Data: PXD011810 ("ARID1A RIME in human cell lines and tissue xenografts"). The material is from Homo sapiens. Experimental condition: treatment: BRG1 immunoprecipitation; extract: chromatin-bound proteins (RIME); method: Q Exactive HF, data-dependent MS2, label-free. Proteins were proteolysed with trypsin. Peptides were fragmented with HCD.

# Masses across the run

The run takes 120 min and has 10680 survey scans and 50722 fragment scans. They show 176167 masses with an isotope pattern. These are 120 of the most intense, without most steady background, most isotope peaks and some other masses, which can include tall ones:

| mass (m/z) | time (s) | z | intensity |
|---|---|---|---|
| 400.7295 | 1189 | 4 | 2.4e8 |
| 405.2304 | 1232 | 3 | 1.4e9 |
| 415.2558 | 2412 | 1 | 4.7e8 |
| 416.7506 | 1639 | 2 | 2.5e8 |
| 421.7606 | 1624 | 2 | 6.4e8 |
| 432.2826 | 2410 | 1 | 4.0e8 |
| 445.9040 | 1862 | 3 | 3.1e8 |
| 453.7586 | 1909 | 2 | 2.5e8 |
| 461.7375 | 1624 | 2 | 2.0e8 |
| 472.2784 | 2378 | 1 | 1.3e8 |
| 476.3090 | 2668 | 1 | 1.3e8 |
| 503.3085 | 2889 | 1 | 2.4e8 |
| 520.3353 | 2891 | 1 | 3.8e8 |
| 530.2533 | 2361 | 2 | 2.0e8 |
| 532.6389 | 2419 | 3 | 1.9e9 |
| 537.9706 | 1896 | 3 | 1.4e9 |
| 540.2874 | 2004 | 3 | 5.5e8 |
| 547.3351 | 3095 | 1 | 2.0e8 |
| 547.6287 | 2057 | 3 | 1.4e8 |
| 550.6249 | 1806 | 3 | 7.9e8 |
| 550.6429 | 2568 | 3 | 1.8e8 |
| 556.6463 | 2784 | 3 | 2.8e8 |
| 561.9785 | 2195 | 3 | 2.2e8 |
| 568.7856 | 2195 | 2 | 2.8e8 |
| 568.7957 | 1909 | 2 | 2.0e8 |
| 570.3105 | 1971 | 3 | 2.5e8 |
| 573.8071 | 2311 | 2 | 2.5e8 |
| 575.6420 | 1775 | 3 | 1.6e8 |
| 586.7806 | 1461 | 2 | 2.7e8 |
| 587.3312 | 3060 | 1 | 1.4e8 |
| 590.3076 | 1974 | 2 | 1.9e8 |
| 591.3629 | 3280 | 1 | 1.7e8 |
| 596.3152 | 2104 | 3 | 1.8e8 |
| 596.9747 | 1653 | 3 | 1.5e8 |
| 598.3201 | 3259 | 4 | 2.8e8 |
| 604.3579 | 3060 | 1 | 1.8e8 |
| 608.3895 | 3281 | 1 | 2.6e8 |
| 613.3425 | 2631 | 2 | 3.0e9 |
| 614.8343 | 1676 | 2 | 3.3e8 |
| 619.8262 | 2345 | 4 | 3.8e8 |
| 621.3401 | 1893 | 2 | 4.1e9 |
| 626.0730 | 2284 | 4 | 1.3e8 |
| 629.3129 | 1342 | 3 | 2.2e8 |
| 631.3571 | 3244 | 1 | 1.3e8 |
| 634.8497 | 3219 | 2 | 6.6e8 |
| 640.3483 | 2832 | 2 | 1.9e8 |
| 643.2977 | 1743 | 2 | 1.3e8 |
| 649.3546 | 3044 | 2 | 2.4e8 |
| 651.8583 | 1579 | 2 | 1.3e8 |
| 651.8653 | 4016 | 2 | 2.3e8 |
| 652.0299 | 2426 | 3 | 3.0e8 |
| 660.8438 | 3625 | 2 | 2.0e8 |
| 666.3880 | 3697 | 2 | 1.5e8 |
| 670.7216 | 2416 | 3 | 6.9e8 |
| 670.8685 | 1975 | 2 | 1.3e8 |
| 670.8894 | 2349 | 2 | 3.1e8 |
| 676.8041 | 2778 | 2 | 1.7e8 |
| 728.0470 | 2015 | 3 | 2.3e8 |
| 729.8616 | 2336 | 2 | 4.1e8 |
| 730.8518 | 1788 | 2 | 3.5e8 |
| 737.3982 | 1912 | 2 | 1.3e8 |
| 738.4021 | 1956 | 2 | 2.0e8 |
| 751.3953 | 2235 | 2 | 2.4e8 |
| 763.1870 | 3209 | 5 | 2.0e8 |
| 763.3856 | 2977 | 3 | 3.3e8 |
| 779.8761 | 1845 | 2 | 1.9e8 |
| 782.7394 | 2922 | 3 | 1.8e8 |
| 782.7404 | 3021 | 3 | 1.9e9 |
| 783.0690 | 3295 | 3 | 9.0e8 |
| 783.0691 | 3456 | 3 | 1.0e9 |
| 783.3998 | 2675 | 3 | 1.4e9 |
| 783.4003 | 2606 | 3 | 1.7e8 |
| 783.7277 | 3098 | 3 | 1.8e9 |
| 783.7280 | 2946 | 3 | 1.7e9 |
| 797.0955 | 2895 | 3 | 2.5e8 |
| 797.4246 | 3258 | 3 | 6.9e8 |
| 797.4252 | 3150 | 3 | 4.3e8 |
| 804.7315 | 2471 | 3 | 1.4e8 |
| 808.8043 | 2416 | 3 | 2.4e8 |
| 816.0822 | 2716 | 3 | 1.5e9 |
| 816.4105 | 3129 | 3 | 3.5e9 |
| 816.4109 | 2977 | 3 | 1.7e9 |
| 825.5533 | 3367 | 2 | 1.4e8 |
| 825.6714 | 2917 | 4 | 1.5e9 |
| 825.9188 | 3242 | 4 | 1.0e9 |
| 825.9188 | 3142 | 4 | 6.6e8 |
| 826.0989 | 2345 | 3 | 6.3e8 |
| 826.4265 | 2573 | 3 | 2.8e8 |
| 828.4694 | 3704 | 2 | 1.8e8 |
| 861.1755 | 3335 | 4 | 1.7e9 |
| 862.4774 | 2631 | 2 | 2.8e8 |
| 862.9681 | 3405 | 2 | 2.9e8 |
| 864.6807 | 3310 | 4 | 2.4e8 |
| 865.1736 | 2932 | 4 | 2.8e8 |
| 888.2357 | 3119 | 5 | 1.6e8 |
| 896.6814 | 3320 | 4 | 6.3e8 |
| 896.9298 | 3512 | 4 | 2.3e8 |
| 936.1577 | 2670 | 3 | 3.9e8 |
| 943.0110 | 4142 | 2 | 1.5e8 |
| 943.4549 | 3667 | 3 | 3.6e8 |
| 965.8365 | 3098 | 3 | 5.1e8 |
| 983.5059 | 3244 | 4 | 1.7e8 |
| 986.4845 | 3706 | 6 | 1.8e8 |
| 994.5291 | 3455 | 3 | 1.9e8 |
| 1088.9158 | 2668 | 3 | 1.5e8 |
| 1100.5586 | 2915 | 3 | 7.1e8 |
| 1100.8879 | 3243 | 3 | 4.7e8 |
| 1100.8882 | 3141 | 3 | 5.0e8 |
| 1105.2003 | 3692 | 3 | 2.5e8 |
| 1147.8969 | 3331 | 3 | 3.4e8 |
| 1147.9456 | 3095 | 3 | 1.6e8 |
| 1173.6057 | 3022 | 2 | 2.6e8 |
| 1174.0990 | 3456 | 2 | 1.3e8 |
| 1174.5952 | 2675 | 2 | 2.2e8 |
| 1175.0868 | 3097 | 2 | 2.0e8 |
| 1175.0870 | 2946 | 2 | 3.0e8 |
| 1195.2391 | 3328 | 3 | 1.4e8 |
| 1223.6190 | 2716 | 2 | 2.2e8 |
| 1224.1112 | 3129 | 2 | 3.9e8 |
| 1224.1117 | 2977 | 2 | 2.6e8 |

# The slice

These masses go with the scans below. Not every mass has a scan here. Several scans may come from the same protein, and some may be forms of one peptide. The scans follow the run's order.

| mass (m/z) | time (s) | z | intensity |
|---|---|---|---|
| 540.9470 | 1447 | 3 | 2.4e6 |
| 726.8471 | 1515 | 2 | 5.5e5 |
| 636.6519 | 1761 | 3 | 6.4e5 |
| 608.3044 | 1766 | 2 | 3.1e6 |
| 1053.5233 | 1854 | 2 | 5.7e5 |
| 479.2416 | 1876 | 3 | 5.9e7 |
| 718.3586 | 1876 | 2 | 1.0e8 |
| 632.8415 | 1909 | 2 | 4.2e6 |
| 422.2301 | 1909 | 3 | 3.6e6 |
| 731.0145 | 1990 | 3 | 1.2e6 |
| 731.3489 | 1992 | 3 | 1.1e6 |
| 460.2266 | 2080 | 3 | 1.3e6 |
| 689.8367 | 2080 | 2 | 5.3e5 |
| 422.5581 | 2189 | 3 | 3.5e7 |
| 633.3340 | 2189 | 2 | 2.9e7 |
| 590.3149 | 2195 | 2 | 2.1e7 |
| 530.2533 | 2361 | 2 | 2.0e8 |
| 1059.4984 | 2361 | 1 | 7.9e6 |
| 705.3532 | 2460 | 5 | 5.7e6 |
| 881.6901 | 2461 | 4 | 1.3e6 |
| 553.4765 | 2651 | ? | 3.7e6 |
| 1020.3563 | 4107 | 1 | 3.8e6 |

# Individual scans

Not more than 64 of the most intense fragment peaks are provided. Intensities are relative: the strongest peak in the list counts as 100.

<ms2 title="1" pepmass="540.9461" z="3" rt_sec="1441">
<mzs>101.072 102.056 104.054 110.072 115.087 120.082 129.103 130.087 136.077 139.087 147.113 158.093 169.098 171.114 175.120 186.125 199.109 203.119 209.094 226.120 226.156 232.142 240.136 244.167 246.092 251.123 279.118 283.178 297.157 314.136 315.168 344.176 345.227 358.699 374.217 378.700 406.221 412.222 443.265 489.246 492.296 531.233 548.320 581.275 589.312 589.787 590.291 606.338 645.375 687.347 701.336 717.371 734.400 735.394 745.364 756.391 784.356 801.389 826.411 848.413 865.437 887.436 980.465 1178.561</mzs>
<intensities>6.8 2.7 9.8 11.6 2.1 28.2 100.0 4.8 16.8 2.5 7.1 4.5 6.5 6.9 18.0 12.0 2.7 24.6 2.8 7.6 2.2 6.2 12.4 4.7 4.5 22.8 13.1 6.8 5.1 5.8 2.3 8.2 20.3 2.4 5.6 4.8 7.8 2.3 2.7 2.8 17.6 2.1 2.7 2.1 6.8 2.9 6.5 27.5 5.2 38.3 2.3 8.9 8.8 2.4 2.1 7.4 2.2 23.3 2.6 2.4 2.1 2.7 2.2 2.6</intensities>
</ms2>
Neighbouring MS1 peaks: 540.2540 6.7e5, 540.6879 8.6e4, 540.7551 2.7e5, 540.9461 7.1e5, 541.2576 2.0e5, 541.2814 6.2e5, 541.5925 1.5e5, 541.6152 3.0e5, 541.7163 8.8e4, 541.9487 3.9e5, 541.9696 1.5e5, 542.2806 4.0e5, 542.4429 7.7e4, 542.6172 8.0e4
Sequences that fit:
1) GKEKPTDMQNFGLR (prob. 99%)
From: SWI/SNF complex subunit SMARCC2 (SMARCC2, Q8TAQ2)
Ions assigned:
175.120: y1
345.227: y3
492.296: y4
606.338: y5
734.400: y6
865.437: y7
980.465: y8
1178.561: y10
589.787: y10²⁺
186.125: b2
315.168: b3
443.265: b4
756.391: b7
378.700: b7²⁺
887.436: b8
158.093: y1-NH3
589.312: y5-NH3
717.371: y6-NH3
848.413: y7-NH3
581.275: y10-NH3²⁺
169.098: b2-NH3
297.157: b3-H2O
314.136: internal-PTD
101.072: imm. Q
102.056: imm. E
104.054: imm. M
120.082: imm. F

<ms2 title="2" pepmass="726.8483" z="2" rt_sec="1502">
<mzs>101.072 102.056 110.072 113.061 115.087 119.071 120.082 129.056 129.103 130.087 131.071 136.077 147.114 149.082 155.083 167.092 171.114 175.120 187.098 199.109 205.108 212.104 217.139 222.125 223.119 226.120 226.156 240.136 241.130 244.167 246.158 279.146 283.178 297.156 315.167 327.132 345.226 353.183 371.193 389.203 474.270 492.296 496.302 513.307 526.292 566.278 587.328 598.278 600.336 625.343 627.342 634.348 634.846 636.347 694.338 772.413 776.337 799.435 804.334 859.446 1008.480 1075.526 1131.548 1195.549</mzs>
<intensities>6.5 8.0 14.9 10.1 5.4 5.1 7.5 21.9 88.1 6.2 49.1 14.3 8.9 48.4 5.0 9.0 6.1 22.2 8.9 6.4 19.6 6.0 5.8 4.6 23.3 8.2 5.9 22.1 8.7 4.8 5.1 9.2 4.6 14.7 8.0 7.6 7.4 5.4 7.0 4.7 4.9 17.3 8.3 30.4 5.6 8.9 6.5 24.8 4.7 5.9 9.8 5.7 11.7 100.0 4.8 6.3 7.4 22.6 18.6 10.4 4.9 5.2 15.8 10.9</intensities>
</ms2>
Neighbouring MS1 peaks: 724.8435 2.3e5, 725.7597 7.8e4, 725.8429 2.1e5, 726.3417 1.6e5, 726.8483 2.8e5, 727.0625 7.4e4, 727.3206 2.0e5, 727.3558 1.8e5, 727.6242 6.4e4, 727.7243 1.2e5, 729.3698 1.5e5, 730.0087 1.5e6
Compared with scan 1, the neutral mass is about 168.13 Da lighter. Shared peaks include scan 1's y1, y3 and y4.
Sequences that fit:
1) EKPTDM(+15.99)QN(+0.98)FGLR (prob. 60%)
2) EKPTDM(+15.99)Q(+0.98)NFGLR (prob. 5%)
From: SWI/SNF complex subunit SMARCC2 (SMARCC2, Q8TAQ2), if the peptide is right
Ions assigned (top candidate):
175.120: y1
345.226: y3
492.296: y4
1195.549: y10
598.278: y10²⁺
1131.548: y10-CH4SO
566.278: y10-CH4SO²⁺
240.136: b2-H2O
102.056: a1
101.072: imm. Q
120.082: imm. F

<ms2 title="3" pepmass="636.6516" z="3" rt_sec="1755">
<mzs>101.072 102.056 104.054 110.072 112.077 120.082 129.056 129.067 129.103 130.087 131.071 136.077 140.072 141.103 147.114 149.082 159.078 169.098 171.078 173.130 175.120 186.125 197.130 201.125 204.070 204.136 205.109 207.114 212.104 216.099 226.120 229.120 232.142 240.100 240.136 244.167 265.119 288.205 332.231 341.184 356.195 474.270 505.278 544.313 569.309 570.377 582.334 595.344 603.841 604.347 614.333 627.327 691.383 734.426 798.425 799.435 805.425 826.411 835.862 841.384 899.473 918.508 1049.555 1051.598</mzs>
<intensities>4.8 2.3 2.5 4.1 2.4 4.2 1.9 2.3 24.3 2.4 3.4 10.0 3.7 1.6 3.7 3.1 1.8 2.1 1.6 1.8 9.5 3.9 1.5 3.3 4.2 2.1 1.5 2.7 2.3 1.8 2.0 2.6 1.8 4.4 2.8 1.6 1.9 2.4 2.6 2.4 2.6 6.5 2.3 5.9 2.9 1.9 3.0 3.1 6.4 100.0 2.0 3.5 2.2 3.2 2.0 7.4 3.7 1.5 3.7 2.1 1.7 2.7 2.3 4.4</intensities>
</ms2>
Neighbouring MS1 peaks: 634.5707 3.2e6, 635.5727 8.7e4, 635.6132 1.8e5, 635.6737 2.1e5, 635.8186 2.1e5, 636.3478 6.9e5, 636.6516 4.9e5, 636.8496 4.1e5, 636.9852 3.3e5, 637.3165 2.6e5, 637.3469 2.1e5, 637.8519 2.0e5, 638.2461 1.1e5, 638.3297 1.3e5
Sequences that fit:
1) QQTSASQQMLNFPDKGK (prob. 90%)
From: SWI/SNF complex subunit SMARCC2 (SMARCC2, Q8TAQ2)
Ions assigned:
147.114: y1
204.136: y2
332.231: y3
544.313: y5
691.383: y6
805.425: y7
918.508: y8
1049.555: y9
826.411: y15²⁺
129.103: y1-H2O
130.087: y1-NH3
186.125: y2-H2O
240.100: b2-NH3
841.384: b8-H2O
101.072: a1
104.054: imm. M
120.082: imm. F

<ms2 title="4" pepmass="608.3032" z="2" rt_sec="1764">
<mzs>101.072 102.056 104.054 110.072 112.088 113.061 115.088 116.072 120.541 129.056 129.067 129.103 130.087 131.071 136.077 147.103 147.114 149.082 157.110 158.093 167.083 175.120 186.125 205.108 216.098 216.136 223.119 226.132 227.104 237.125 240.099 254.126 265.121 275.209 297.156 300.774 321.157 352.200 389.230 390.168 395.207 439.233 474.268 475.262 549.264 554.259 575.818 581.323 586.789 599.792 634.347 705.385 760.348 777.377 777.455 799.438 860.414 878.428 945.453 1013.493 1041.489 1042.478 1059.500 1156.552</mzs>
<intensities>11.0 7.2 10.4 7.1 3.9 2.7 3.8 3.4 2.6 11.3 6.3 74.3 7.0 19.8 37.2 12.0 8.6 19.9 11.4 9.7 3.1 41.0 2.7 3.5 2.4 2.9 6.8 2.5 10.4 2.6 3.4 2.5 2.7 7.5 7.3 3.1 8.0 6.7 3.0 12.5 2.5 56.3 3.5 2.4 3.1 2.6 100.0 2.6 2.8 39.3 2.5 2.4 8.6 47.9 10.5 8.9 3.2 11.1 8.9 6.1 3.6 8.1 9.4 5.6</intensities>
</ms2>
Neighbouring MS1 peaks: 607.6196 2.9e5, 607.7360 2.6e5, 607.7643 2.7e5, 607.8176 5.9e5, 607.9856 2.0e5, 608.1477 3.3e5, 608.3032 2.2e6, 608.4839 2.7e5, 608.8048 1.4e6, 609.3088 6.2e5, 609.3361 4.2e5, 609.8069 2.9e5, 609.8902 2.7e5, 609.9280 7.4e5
Sequences that fit:
1) RNFMIDTYR (prob. 99%)
From: SWI/SNF complex subunit SMARCC2 (SMARCC2, Q8TAQ2) (or a close relative)
Ions assigned:
175.120: y1
439.233: y3
554.259: y4
945.453: y7
1059.500: y8
549.264: b4
777.377: b6
878.428: b7
1041.489: b8
157.110: y1-H2O
158.093: y1-NH3
321.157: y2-NH3
1042.478: y8-NH3
254.126: b2-NH3
760.348: b6-NH3
860.414: b7-H2O
1013.493: a8
599.792: prec-NH3²⁺
237.125: internal-TY-CO
265.121: internal-TY
104.054: imm. M
112.088: imm. R-NH3
136.077: imm. Y

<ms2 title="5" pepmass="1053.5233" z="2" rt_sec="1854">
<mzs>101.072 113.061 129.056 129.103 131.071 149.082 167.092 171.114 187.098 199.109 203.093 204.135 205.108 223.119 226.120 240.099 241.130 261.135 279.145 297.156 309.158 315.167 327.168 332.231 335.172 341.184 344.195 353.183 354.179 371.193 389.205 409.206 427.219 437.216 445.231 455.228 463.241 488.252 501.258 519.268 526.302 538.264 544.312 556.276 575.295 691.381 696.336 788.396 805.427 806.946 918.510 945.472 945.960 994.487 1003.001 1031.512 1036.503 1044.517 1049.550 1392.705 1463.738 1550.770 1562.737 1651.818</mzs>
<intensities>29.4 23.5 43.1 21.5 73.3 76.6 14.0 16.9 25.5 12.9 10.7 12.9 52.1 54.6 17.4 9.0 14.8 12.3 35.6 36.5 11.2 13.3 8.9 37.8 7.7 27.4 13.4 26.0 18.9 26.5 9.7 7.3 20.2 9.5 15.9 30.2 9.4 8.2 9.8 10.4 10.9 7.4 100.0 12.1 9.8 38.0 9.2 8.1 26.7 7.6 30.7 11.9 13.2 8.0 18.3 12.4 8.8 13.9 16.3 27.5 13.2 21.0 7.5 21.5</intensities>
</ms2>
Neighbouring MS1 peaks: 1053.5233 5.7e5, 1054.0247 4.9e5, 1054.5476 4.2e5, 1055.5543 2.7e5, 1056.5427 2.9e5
Against scan 3, this peptide measures about 198.10 Da heavier. The peaks in common include scan 3's y2, y3, y5, y6, y7, y8 and y9.
Sequences that fit:
1) TPQQTSASQQMLNFPDKGK (prob. 99%)
From: SWI/SNF complex subunit SMARCC2 (SMARCC2, Q8TAQ2)
Ions assigned:
204.135: y2
332.231: y3
544.312: y5
691.381: y6
805.427: y7
918.510: y8
1049.550: y9
1392.705: y12
1463.738: y13
1550.770: y14
1651.818: y15
1003.001: y18²⁺
199.109: b2
327.168: b3
455.228: b4
556.276: b5
1562.737: b14
129.103: y1-H2O
526.302: y5-H2O
788.396: y7-NH3
945.472: y17-H2O²⁺
945.960: y17-NH3²⁺
994.487: y18-NH3²⁺
309.158: b3-H2O
437.216: b4-H2O
538.264: b5-H2O
696.336: b7-H2O
171.114: a2
1044.517: prec-H2O²⁺
226.120: internal-PQ
341.184: internal-PDK
354.179: internal-PQQ
488.252: internal-FPDK
101.072: imm. Q

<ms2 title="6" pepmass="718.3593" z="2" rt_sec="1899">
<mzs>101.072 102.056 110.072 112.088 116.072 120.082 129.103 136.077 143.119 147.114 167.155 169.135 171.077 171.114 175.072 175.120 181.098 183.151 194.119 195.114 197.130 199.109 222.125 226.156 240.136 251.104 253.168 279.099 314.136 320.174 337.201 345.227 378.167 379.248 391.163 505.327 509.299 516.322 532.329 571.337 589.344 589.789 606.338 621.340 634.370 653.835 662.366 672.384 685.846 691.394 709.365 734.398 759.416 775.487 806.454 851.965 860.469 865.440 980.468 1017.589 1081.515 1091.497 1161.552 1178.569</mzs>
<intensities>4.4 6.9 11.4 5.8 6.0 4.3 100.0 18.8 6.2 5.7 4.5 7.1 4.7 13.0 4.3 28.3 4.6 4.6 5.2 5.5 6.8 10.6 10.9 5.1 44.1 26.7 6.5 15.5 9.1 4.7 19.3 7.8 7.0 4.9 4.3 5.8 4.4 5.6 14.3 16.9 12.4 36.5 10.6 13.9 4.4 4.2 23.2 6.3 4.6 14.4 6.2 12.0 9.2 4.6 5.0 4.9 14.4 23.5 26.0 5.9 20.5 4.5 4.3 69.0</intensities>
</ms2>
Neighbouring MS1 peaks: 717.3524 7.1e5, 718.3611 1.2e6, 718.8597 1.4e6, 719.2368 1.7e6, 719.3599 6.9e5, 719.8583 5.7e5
Compared with scan 1, this peptide measures about 185.11 Da lighter. Shared peaks include scan 1's y1, y3, y5, y6, y7, y8, y10 and y10²⁺.
Sequences that fit:
1) EKPTDMQNFGLR (prob. 99%)
From: SWI/SNF complex subunit SMARCC2 (SMARCC2, Q8TAQ2)
Ions assigned:
175.120: y1
345.227: y3
606.338: y5
734.398: y6
865.440: y7
980.468: y8
1081.515: y9
1178.569: y10
589.789: y10²⁺
653.835: y11²⁺
1091.497: b9
1161.552: y10-NH3
240.136: b2-H2O
102.056: a1
314.136: internal-PTD
101.072: imm. Q
112.088: imm. R-NH3
120.082: imm. F

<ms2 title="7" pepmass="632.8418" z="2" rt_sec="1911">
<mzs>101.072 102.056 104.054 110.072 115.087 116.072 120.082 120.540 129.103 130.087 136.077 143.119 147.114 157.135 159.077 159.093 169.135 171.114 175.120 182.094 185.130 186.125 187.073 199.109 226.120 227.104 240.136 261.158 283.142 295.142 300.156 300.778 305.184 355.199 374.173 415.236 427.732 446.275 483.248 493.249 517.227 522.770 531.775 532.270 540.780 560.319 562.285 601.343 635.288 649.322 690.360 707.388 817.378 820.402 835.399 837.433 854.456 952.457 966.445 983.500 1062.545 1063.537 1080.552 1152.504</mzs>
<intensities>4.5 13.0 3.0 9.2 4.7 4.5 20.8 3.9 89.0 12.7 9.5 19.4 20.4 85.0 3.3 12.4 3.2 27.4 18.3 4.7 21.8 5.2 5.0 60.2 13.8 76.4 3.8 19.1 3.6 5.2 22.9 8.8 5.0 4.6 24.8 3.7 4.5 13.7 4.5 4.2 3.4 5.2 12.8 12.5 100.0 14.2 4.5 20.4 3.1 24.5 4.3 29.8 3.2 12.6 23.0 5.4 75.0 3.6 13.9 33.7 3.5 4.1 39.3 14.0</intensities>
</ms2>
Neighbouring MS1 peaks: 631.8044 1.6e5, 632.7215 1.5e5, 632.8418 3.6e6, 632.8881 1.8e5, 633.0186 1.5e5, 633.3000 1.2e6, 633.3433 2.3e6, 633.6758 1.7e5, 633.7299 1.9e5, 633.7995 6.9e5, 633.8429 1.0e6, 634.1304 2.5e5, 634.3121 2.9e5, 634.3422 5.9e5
Sequences that fit:
1) ALPEFFNGKNK (prob. 99%)
From: SWI/SNF complex subunit SMARCC2 (SMARCC2, Q8TAQ2) (or a close relative)
Ions assigned:
147.114: y1
261.158: y2
446.275: y4
560.319: y5
707.388: y6
854.456: y7
427.732: y7²⁺
983.500: y8
1080.552: y9
540.780: y9²⁺
185.130: b2
129.103: y1-H2O
130.087: y1-NH3
690.360: y6-NH3
837.433: y7-NH3
483.248: y8-H2O²⁺
1062.545: y9-H2O
1063.537: y9-NH3
531.775: y9-H2O²⁺
532.270: y9-NH3²⁺
157.135: a2
186.125: internal-GK
199.109: internal-PE-CO
227.104: internal-PE
374.173: internal-PEF
635.288: internal-PEFFN
102.056: imm. E
120.082: imm. F

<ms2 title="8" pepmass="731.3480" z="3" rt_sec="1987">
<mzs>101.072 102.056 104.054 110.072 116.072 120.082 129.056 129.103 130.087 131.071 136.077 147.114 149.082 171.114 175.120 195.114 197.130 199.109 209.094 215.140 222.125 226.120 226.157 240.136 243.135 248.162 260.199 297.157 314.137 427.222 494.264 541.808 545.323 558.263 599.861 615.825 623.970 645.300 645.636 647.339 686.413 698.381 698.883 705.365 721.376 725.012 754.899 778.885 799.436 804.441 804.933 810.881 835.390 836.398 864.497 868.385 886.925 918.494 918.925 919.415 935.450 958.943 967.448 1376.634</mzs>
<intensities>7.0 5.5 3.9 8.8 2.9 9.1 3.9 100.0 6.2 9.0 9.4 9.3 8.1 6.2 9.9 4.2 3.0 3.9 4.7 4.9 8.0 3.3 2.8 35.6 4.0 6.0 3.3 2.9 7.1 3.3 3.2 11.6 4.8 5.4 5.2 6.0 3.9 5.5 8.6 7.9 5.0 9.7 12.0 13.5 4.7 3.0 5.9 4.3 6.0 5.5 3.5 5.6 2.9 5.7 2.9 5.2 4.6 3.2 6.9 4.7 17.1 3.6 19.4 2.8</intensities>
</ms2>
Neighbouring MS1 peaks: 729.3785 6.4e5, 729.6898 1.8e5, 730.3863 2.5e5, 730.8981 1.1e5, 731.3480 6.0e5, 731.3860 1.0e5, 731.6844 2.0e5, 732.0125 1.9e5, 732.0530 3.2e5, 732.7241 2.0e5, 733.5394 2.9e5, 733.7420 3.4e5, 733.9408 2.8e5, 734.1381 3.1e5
Sequences that fit:
1) EKPTDMQNFGLRTDM(+15.99)YTK at M+1 (prob. 85%)
2) EKPTDM(+15.99)QNFGLRTDMYTK at M+1 (prob. 5%)
From: SWI/SNF complex subunit SMARCC2 (SMARCC2, Q8TAQ2)
Ions assigned (top candidate):
147.114: y1
248.162: y2
558.263: y4
810.881: y13²⁺
918.925: y15²⁺
967.448: y16²⁺
645.300: y16³⁺
129.103: y1-H2O
130.087: y1-NH3
116.072: y2-NH3²⁺
494.264: y4-CH4SO
778.885: y13-CH4SO²⁺
886.925: y15-CH4SO²⁺
935.450: y16-CH4SO²⁺
958.943: y16-NH3²⁺
240.136: b2-H2O
102.056: a1
725.012: prec-H2O³⁺
314.137: internal-PTD
101.072: imm. Q
104.054: imm. M
120.082: imm. F
136.077: imm. Y
645.636: y16³⁺ 13C

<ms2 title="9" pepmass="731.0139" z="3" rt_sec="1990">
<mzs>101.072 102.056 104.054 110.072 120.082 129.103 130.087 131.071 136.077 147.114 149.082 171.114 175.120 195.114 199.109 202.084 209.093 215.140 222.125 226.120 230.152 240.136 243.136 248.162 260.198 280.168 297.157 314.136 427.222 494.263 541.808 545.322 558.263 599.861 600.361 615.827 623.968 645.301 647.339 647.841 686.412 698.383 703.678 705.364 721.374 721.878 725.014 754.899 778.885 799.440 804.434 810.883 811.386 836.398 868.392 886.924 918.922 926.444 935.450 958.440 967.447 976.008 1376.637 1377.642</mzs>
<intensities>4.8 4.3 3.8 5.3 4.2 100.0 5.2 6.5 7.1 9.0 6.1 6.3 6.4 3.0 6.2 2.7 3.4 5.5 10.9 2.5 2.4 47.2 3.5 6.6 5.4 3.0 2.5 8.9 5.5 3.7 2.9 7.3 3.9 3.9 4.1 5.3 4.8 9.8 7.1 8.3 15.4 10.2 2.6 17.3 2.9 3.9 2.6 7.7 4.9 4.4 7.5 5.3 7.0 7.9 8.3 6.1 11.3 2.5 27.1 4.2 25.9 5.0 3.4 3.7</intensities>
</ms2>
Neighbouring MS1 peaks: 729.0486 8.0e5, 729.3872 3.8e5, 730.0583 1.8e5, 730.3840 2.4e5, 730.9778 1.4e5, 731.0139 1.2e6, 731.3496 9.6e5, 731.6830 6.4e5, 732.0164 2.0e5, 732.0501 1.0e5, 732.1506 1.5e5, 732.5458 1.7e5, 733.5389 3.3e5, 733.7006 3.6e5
Sequences that fit:
1) EKPTDMQNFGLRTDM(+15.99)YTK (prob. 75%)
2) EKPTDM(+15.99)QNFGLRTDMYTK (prob. 10%)
From: SWI/SNF complex subunit SMARCC2 (SMARCC2, Q8TAQ2)
Ions assigned (top candidate):
147.114: y1
248.162: y2
558.263: y4
810.883: y13²⁺
868.392: y14²⁺
918.922: y15²⁺
967.447: y16²⁺
645.301: y16³⁺
129.103: y1-H2O
130.087: y1-NH3
494.263: y4-CH4SO
778.885: y13-CH4SO²⁺
836.398: y14-CH4SO²⁺
886.924: y15-CH4SO²⁺
935.450: y16-CH4SO²⁺
958.440: y16-H2O²⁺
240.136: b2-H2O
102.056: a1
230.152: a2
725.014: prec-H2O³⁺
314.136: internal-PTD
101.072: imm. Q
104.054: imm. M
120.082: imm. F
136.077: imm. Y
811.386: y13²⁺ 13C

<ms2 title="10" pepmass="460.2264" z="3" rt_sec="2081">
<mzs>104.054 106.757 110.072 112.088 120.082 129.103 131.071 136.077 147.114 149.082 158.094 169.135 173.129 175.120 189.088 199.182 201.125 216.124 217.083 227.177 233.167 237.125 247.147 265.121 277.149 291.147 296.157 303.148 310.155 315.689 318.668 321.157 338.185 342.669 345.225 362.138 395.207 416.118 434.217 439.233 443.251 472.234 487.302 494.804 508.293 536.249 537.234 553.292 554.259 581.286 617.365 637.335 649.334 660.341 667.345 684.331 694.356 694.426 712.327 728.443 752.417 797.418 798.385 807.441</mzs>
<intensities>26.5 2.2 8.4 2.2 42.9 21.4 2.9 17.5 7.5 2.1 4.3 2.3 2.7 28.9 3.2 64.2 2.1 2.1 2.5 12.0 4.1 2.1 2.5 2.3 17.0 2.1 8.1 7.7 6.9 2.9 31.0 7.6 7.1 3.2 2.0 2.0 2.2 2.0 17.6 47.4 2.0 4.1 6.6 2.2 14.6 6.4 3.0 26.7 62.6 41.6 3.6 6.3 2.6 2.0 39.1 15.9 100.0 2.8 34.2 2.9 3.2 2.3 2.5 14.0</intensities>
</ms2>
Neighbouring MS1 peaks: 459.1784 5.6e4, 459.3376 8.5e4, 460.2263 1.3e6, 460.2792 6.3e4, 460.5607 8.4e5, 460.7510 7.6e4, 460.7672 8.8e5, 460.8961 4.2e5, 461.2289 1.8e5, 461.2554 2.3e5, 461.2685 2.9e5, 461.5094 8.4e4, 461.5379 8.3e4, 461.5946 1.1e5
Relative to scan 4, the neutral mass is about 163.07 Da heavier. Recurring here: that scan's y1, y3 and y4. Moved by the same mass: scan 4's b4 to 712.327 (b5 here).
Sequences that fit:
1) YRNFMIDTYR (prob. 99%)
From: SWI/SNF complex subunit SMARCC2 (SMARCC2, Q8TAQ2) (or a close relative)
Ions assigned:
175.120: y1
338.185: y2
439.233: y3
554.259: y4
667.345: y5
798.385: y6
434.217: b3
581.286: b4
291.147: b4²⁺
712.327: b5
158.094: y1-NH3
321.157: y2-NH3
536.249: y4-H2O
537.234: y4-NH3
649.334: y5-H2O
303.148: b2-NH3
553.292: a4
684.331: a5
189.088: internal-DT-CO
217.083: internal-DT
237.125: internal-TY-CO
265.121: internal-TY
104.054: imm. M
112.088: imm. R-NH3
120.082: imm. F
136.077: imm. Y

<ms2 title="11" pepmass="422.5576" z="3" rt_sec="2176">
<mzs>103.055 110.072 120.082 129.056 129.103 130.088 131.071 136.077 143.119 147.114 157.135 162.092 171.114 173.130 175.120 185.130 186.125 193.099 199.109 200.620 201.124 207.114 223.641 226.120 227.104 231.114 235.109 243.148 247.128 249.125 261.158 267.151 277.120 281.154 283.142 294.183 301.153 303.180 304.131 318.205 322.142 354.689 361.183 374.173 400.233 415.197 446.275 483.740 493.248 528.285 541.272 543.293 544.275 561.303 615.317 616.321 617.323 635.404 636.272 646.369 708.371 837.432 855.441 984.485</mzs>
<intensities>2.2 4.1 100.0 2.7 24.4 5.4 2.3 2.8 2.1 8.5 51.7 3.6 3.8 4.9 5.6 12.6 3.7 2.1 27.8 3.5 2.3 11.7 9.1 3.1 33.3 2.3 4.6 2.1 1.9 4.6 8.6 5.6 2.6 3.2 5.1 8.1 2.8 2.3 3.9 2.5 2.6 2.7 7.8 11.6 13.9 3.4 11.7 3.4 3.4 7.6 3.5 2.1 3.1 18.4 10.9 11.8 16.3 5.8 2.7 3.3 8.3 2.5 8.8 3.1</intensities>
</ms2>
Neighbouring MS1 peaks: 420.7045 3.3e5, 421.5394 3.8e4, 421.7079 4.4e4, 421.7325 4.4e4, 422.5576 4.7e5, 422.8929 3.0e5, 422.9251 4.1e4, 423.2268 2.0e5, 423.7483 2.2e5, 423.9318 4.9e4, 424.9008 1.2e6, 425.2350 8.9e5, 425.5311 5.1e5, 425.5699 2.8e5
Against scan 7, the neutral mass is about 0.98 Da heavier. Recurring here: that scan's b2, y1, y2 and y4. Moved by the same mass, divided by the ion's charge: that scan's y5 to 561.303, y6 to 708.371, y7 to 855.441, y8 to 984.485, y9²⁺ to 541.272.
Sequences that fit:
1) ALPEFFN(+0.98)GKNK (prob. 99%)
From: SWI/SNF complex subunit SMARCC2 (SMARCC2, Q8TAQ2) (or a close relative)
Ions assigned:
147.114: y1
261.158: y2
446.275: y4
223.641: y4²⁺
561.303: y5
281.154: y5²⁺
708.371: y6
354.689: y6²⁺
855.441: y7
984.485: y8
541.272: y9²⁺
361.183: y9³⁺
185.130: b2
129.103: y1-H2O
130.088: y1-NH3
243.148: y2-H2O
544.275: y5-NH3
483.740: y8-H2O²⁺
157.135: a2
186.125: internal-GK
199.109: internal-PE-CO
227.104: internal-PE
249.125: internal-EF-CO
277.120: internal-EF
301.153: internal-N(+0.98)GK
374.173: internal-PEF
415.197: internal-N(+0.98)GKN
636.272: internal-PEFFN(+0.98)
120.082: imm. F

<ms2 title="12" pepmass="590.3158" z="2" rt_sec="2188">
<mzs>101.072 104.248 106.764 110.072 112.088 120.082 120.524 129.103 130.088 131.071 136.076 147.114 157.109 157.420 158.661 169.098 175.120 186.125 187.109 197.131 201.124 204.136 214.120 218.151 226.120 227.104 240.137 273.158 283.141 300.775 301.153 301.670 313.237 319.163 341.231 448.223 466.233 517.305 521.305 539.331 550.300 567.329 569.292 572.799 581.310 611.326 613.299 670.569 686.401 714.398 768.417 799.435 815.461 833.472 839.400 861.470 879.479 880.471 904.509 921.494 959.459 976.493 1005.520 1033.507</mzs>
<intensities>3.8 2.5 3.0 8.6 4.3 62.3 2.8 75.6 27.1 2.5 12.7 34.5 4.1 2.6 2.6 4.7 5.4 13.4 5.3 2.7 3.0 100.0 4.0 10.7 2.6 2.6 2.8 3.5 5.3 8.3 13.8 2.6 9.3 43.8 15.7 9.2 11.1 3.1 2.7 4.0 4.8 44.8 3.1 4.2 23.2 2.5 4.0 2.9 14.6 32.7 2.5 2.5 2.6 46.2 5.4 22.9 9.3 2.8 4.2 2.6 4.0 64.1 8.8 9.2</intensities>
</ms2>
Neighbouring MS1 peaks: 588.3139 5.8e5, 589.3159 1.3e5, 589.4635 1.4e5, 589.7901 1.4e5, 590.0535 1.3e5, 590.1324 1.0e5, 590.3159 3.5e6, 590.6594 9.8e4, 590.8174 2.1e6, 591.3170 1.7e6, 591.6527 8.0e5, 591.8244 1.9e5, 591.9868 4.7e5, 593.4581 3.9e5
Sequences that fit:
1) RALPEFFN(+0.98)GK (prob. 99%)
From: SWI/SNF complex subunit SMARCC2 (SMARCC2, Q8TAQ2) (or a close relative)
Ions assigned:
147.114: y1
204.136: y2
319.163: y3
466.233: y4
613.299: y5
839.400: y7
341.231: b3
567.329: b5
714.398: b6
861.470: b7
976.493: b8
129.103: y1-H2O
130.088: y1-NH3
186.125: y2-H2O
187.109: y2-NH3
301.153: y3-H2O
448.223: y4-H2O
1005.520: y9-H2O
550.300: b5-NH3
313.237: a3
539.331: a5
686.401: a6
833.472: a7
581.310: prec-H2O²⁺
227.104: internal-PE
112.088: imm. R-NH3
120.082: imm. F

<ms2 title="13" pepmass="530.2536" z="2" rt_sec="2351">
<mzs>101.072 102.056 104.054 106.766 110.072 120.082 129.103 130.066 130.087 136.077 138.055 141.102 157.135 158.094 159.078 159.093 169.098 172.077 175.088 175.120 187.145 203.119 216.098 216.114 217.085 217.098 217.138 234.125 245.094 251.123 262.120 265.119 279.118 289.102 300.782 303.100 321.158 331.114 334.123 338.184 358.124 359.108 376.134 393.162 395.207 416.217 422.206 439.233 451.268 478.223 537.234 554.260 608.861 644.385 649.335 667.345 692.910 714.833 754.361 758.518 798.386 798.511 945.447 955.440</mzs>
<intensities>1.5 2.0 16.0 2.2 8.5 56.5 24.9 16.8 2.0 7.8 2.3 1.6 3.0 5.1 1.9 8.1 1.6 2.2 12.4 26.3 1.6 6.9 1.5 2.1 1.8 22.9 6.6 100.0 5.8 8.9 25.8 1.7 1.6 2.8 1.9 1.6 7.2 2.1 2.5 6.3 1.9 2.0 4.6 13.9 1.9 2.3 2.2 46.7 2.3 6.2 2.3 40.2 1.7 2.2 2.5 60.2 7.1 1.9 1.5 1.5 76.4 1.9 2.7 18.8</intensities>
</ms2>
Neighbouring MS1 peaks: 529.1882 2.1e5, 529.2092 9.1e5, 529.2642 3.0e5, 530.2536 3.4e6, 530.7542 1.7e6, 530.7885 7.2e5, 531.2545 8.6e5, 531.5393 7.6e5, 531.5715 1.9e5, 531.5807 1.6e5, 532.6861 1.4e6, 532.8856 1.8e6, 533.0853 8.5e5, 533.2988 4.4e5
Compared with scan 4, this peptide measures about 156.10 Da lighter. Shared peaks include scan 4's y1, y3, y4 and y7. Moved by the same mass: scan 4's b4 to 393.162 (b3 here).
Sequences that fit:
1) NFMIDTYR (prob. 99%)
From: SWI/SNF complex subunit SMARCC2 (SMARCC2, Q8TAQ2) (or a close relative)
Ions assigned:
175.120: y1
338.184: y2
439.233: y3
554.260: y4
667.345: y5
798.386: y6
945.447: y7
262.120: b2
393.162: b3
158.094: y1-NH3
321.158: y2-NH3
422.206: y3-NH3
537.234: y4-NH3
649.335: y5-H2O
245.094: b2-NH3
376.134: b3-NH3
234.125: a2
217.085: internal-DT
251.123: internal-FM-CO
265.119: internal-TY
279.118: internal-FM
104.054: imm. M
120.082: imm. F
136.077: imm. Y

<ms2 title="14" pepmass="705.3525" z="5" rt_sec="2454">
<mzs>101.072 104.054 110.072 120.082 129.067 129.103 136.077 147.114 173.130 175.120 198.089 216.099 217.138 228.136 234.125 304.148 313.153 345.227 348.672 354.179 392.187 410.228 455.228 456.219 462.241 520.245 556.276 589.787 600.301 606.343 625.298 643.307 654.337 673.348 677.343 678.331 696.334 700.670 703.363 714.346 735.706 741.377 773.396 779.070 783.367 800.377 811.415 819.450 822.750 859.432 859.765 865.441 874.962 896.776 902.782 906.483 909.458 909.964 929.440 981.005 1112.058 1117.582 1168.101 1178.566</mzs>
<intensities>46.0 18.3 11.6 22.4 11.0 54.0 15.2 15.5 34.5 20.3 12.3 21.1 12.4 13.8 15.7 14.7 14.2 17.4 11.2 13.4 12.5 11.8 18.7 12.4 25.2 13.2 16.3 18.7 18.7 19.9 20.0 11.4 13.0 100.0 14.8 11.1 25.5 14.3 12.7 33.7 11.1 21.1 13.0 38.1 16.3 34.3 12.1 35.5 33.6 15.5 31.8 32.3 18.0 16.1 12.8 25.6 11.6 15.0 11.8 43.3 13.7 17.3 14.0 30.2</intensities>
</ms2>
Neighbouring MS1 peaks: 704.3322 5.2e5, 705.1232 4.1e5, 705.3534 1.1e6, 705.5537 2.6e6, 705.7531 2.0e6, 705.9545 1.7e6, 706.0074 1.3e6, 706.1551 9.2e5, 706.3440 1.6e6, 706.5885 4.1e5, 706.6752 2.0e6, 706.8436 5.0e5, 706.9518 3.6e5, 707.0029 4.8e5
Compared with scan 1, the neutral mass is about 1901.91 Da heavier. Shared peaks include that scan's y1, y3, y5, y7, y10 and y10²⁺.
Sequences that fit:
1) TPQQTSASQQMLNFPDKGKEKPTDMQNFGLR (prob. 99%)
From: SWI/SNF complex subunit SMARCC2 (SMARCC2, Q8TAQ2)
Ions assigned:
175.120: y1
345.227: y3
606.343: y5
865.441: y7
1178.566: y10
589.787: y10²⁺
874.962: y15²⁺
981.005: y17²⁺
654.337: y17³⁺
703.363: y18³⁺
741.377: y19³⁺
1168.101: y20²⁺
779.070: y20³⁺
822.750: y21³⁺
455.228: b4
556.276: b5
643.307: b6
714.346: b7
929.440: b9
773.396: y13-H2O²⁺
625.298: b6-H2O
696.334: b7-H2O
783.367: b8-H2O
198.089: internal-SQ-H2O
216.099: internal-SQ
228.136: internal-LN
354.179: internal-PQQ
101.072: imm. Q
104.054: imm. M
120.082: imm. F

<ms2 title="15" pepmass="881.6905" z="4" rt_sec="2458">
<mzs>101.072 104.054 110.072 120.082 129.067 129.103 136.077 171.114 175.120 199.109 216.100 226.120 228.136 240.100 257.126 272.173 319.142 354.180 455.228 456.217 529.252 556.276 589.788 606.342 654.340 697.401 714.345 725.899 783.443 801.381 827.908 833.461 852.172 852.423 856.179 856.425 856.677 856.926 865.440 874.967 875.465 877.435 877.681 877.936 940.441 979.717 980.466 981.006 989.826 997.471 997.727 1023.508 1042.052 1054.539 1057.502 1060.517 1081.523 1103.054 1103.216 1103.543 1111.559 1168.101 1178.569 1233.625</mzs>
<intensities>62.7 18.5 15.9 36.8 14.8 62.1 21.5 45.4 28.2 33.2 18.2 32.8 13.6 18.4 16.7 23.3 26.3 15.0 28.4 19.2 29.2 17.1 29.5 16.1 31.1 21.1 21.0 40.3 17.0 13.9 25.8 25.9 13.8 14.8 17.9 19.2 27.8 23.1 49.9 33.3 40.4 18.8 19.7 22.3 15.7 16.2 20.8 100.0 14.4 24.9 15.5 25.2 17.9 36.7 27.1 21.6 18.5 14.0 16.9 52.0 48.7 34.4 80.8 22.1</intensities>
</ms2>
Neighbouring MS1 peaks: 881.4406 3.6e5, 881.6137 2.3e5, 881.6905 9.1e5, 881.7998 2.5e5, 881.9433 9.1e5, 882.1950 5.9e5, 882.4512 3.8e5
Sequences that fit:
1) TPQQTSASQQMLNFPDKGKEKPTDMQNFGLR at M+1 (prob. 98%)
From: SWI/SNF complex subunit SMARCC2 (SMARCC2, Q8TAQ2)
Ions assigned:
175.120: y1
606.342: y5
865.440: y7
980.466: y8
1081.523: y9
1178.569: y10
589.788: y10²⁺
874.967: y15²⁺
981.006: y17²⁺
654.340: y17³⁺
1054.539: y18²⁺
1111.559: y19²⁺
1168.101: y20²⁺
1233.625: y21²⁺
989.826: y26³⁺
1023.508: y27³⁺
856.179: y30⁴⁺
199.109: b2
455.228: b4
556.276: b5
714.345: b7
801.381: b8
1057.502: b10
1103.054: y19-NH3²⁺
171.114: a2
216.100: internal-SQ
226.120: internal-PQ
228.136: internal-LN
257.126: internal-QQ
319.142: internal-NFG
354.180: internal-PQQ
101.072: imm. Q
104.054: imm. M
120.082: imm. F
856.425: y30⁴⁺ 13C
856.677: y30⁴⁺ 13C2
856.926: y30⁴⁺ 13C3
875.465: y15²⁺ 13C

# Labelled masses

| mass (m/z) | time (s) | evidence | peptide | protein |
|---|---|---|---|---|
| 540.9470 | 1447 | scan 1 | GKEKPTDMQNFGLR | SMARCC2 |
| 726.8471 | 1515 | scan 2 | EKPTDM(+15.99)QN(+0.98)FGLR (uncertain) | SMARCC2, if the peptide is right |
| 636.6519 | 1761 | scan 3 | QQTSASQQMLNFPDKGK | SMARCC2 |
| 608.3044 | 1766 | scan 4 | RNFMIDTYR | SMARCC2 (or a close relative) |
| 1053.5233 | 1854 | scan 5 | TPQQTSASQQMLNFPDKGK | SMARCC2 |
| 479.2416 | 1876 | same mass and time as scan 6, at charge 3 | EKPTDMQNFGLR | SMARCC2 |
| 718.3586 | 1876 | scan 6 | EKPTDMQNFGLR | SMARCC2 |
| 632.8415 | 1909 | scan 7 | ALPEFFNGKNK | SMARCC2 (or a close relative) |
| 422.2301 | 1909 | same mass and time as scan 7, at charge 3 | ALPEFFNGKNK | SMARCC2 (or a close relative) |
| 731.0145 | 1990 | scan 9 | EKPTDMQNFGLRTDM(+15.99)YTK (site uncertain) | SMARCC2 |
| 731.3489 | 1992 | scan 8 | EKPTDMQNFGLRTDM(+15.99)YTK at M+1 (site uncertain) | SMARCC2 |
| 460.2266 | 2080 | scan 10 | YRNFMIDTYR | SMARCC2 (or a close relative) |
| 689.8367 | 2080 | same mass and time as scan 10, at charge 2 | YRNFMIDTYR | SMARCC2 (or a close relative) |
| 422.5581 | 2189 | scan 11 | ALPEFFN(+0.98)GKNK | SMARCC2 (or a close relative) |
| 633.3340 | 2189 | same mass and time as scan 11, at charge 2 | ALPEFFN(+0.98)GKNK | SMARCC2 (or a close relative) |
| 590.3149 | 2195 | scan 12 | RALPEFFN(+0.98)GK | SMARCC2 (or a close relative) |
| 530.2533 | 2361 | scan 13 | NFMIDTYR | SMARCC2 (or a close relative) |
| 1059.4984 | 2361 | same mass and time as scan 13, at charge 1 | NFMIDTYR | SMARCC2 (or a close relative) |
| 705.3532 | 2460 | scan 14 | TPQQTSASQQMLNFPDKGKEKPTDMQNFGLR | SMARCC2 |
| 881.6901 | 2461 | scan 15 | TPQQTSASQQMLNFPDKGKEKPTDMQNFGLR at M+1 | SMARCC2 |
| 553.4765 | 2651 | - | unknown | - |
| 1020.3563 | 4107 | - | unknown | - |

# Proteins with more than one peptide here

- Scans 1, 3, 4, 5, 6, 7, 8, 9, 10, 11, 12, 13, 14 and 15: 11 peptides of SWI/SNF complex subunit SMARCC2 (SMARCC2, Q8TAQ2). These scans cover residues 444-455, 465-474 and 548-584 of its 1214 residues. 5 of the peptides could also come from a close relative. Scan 2 may belong here too.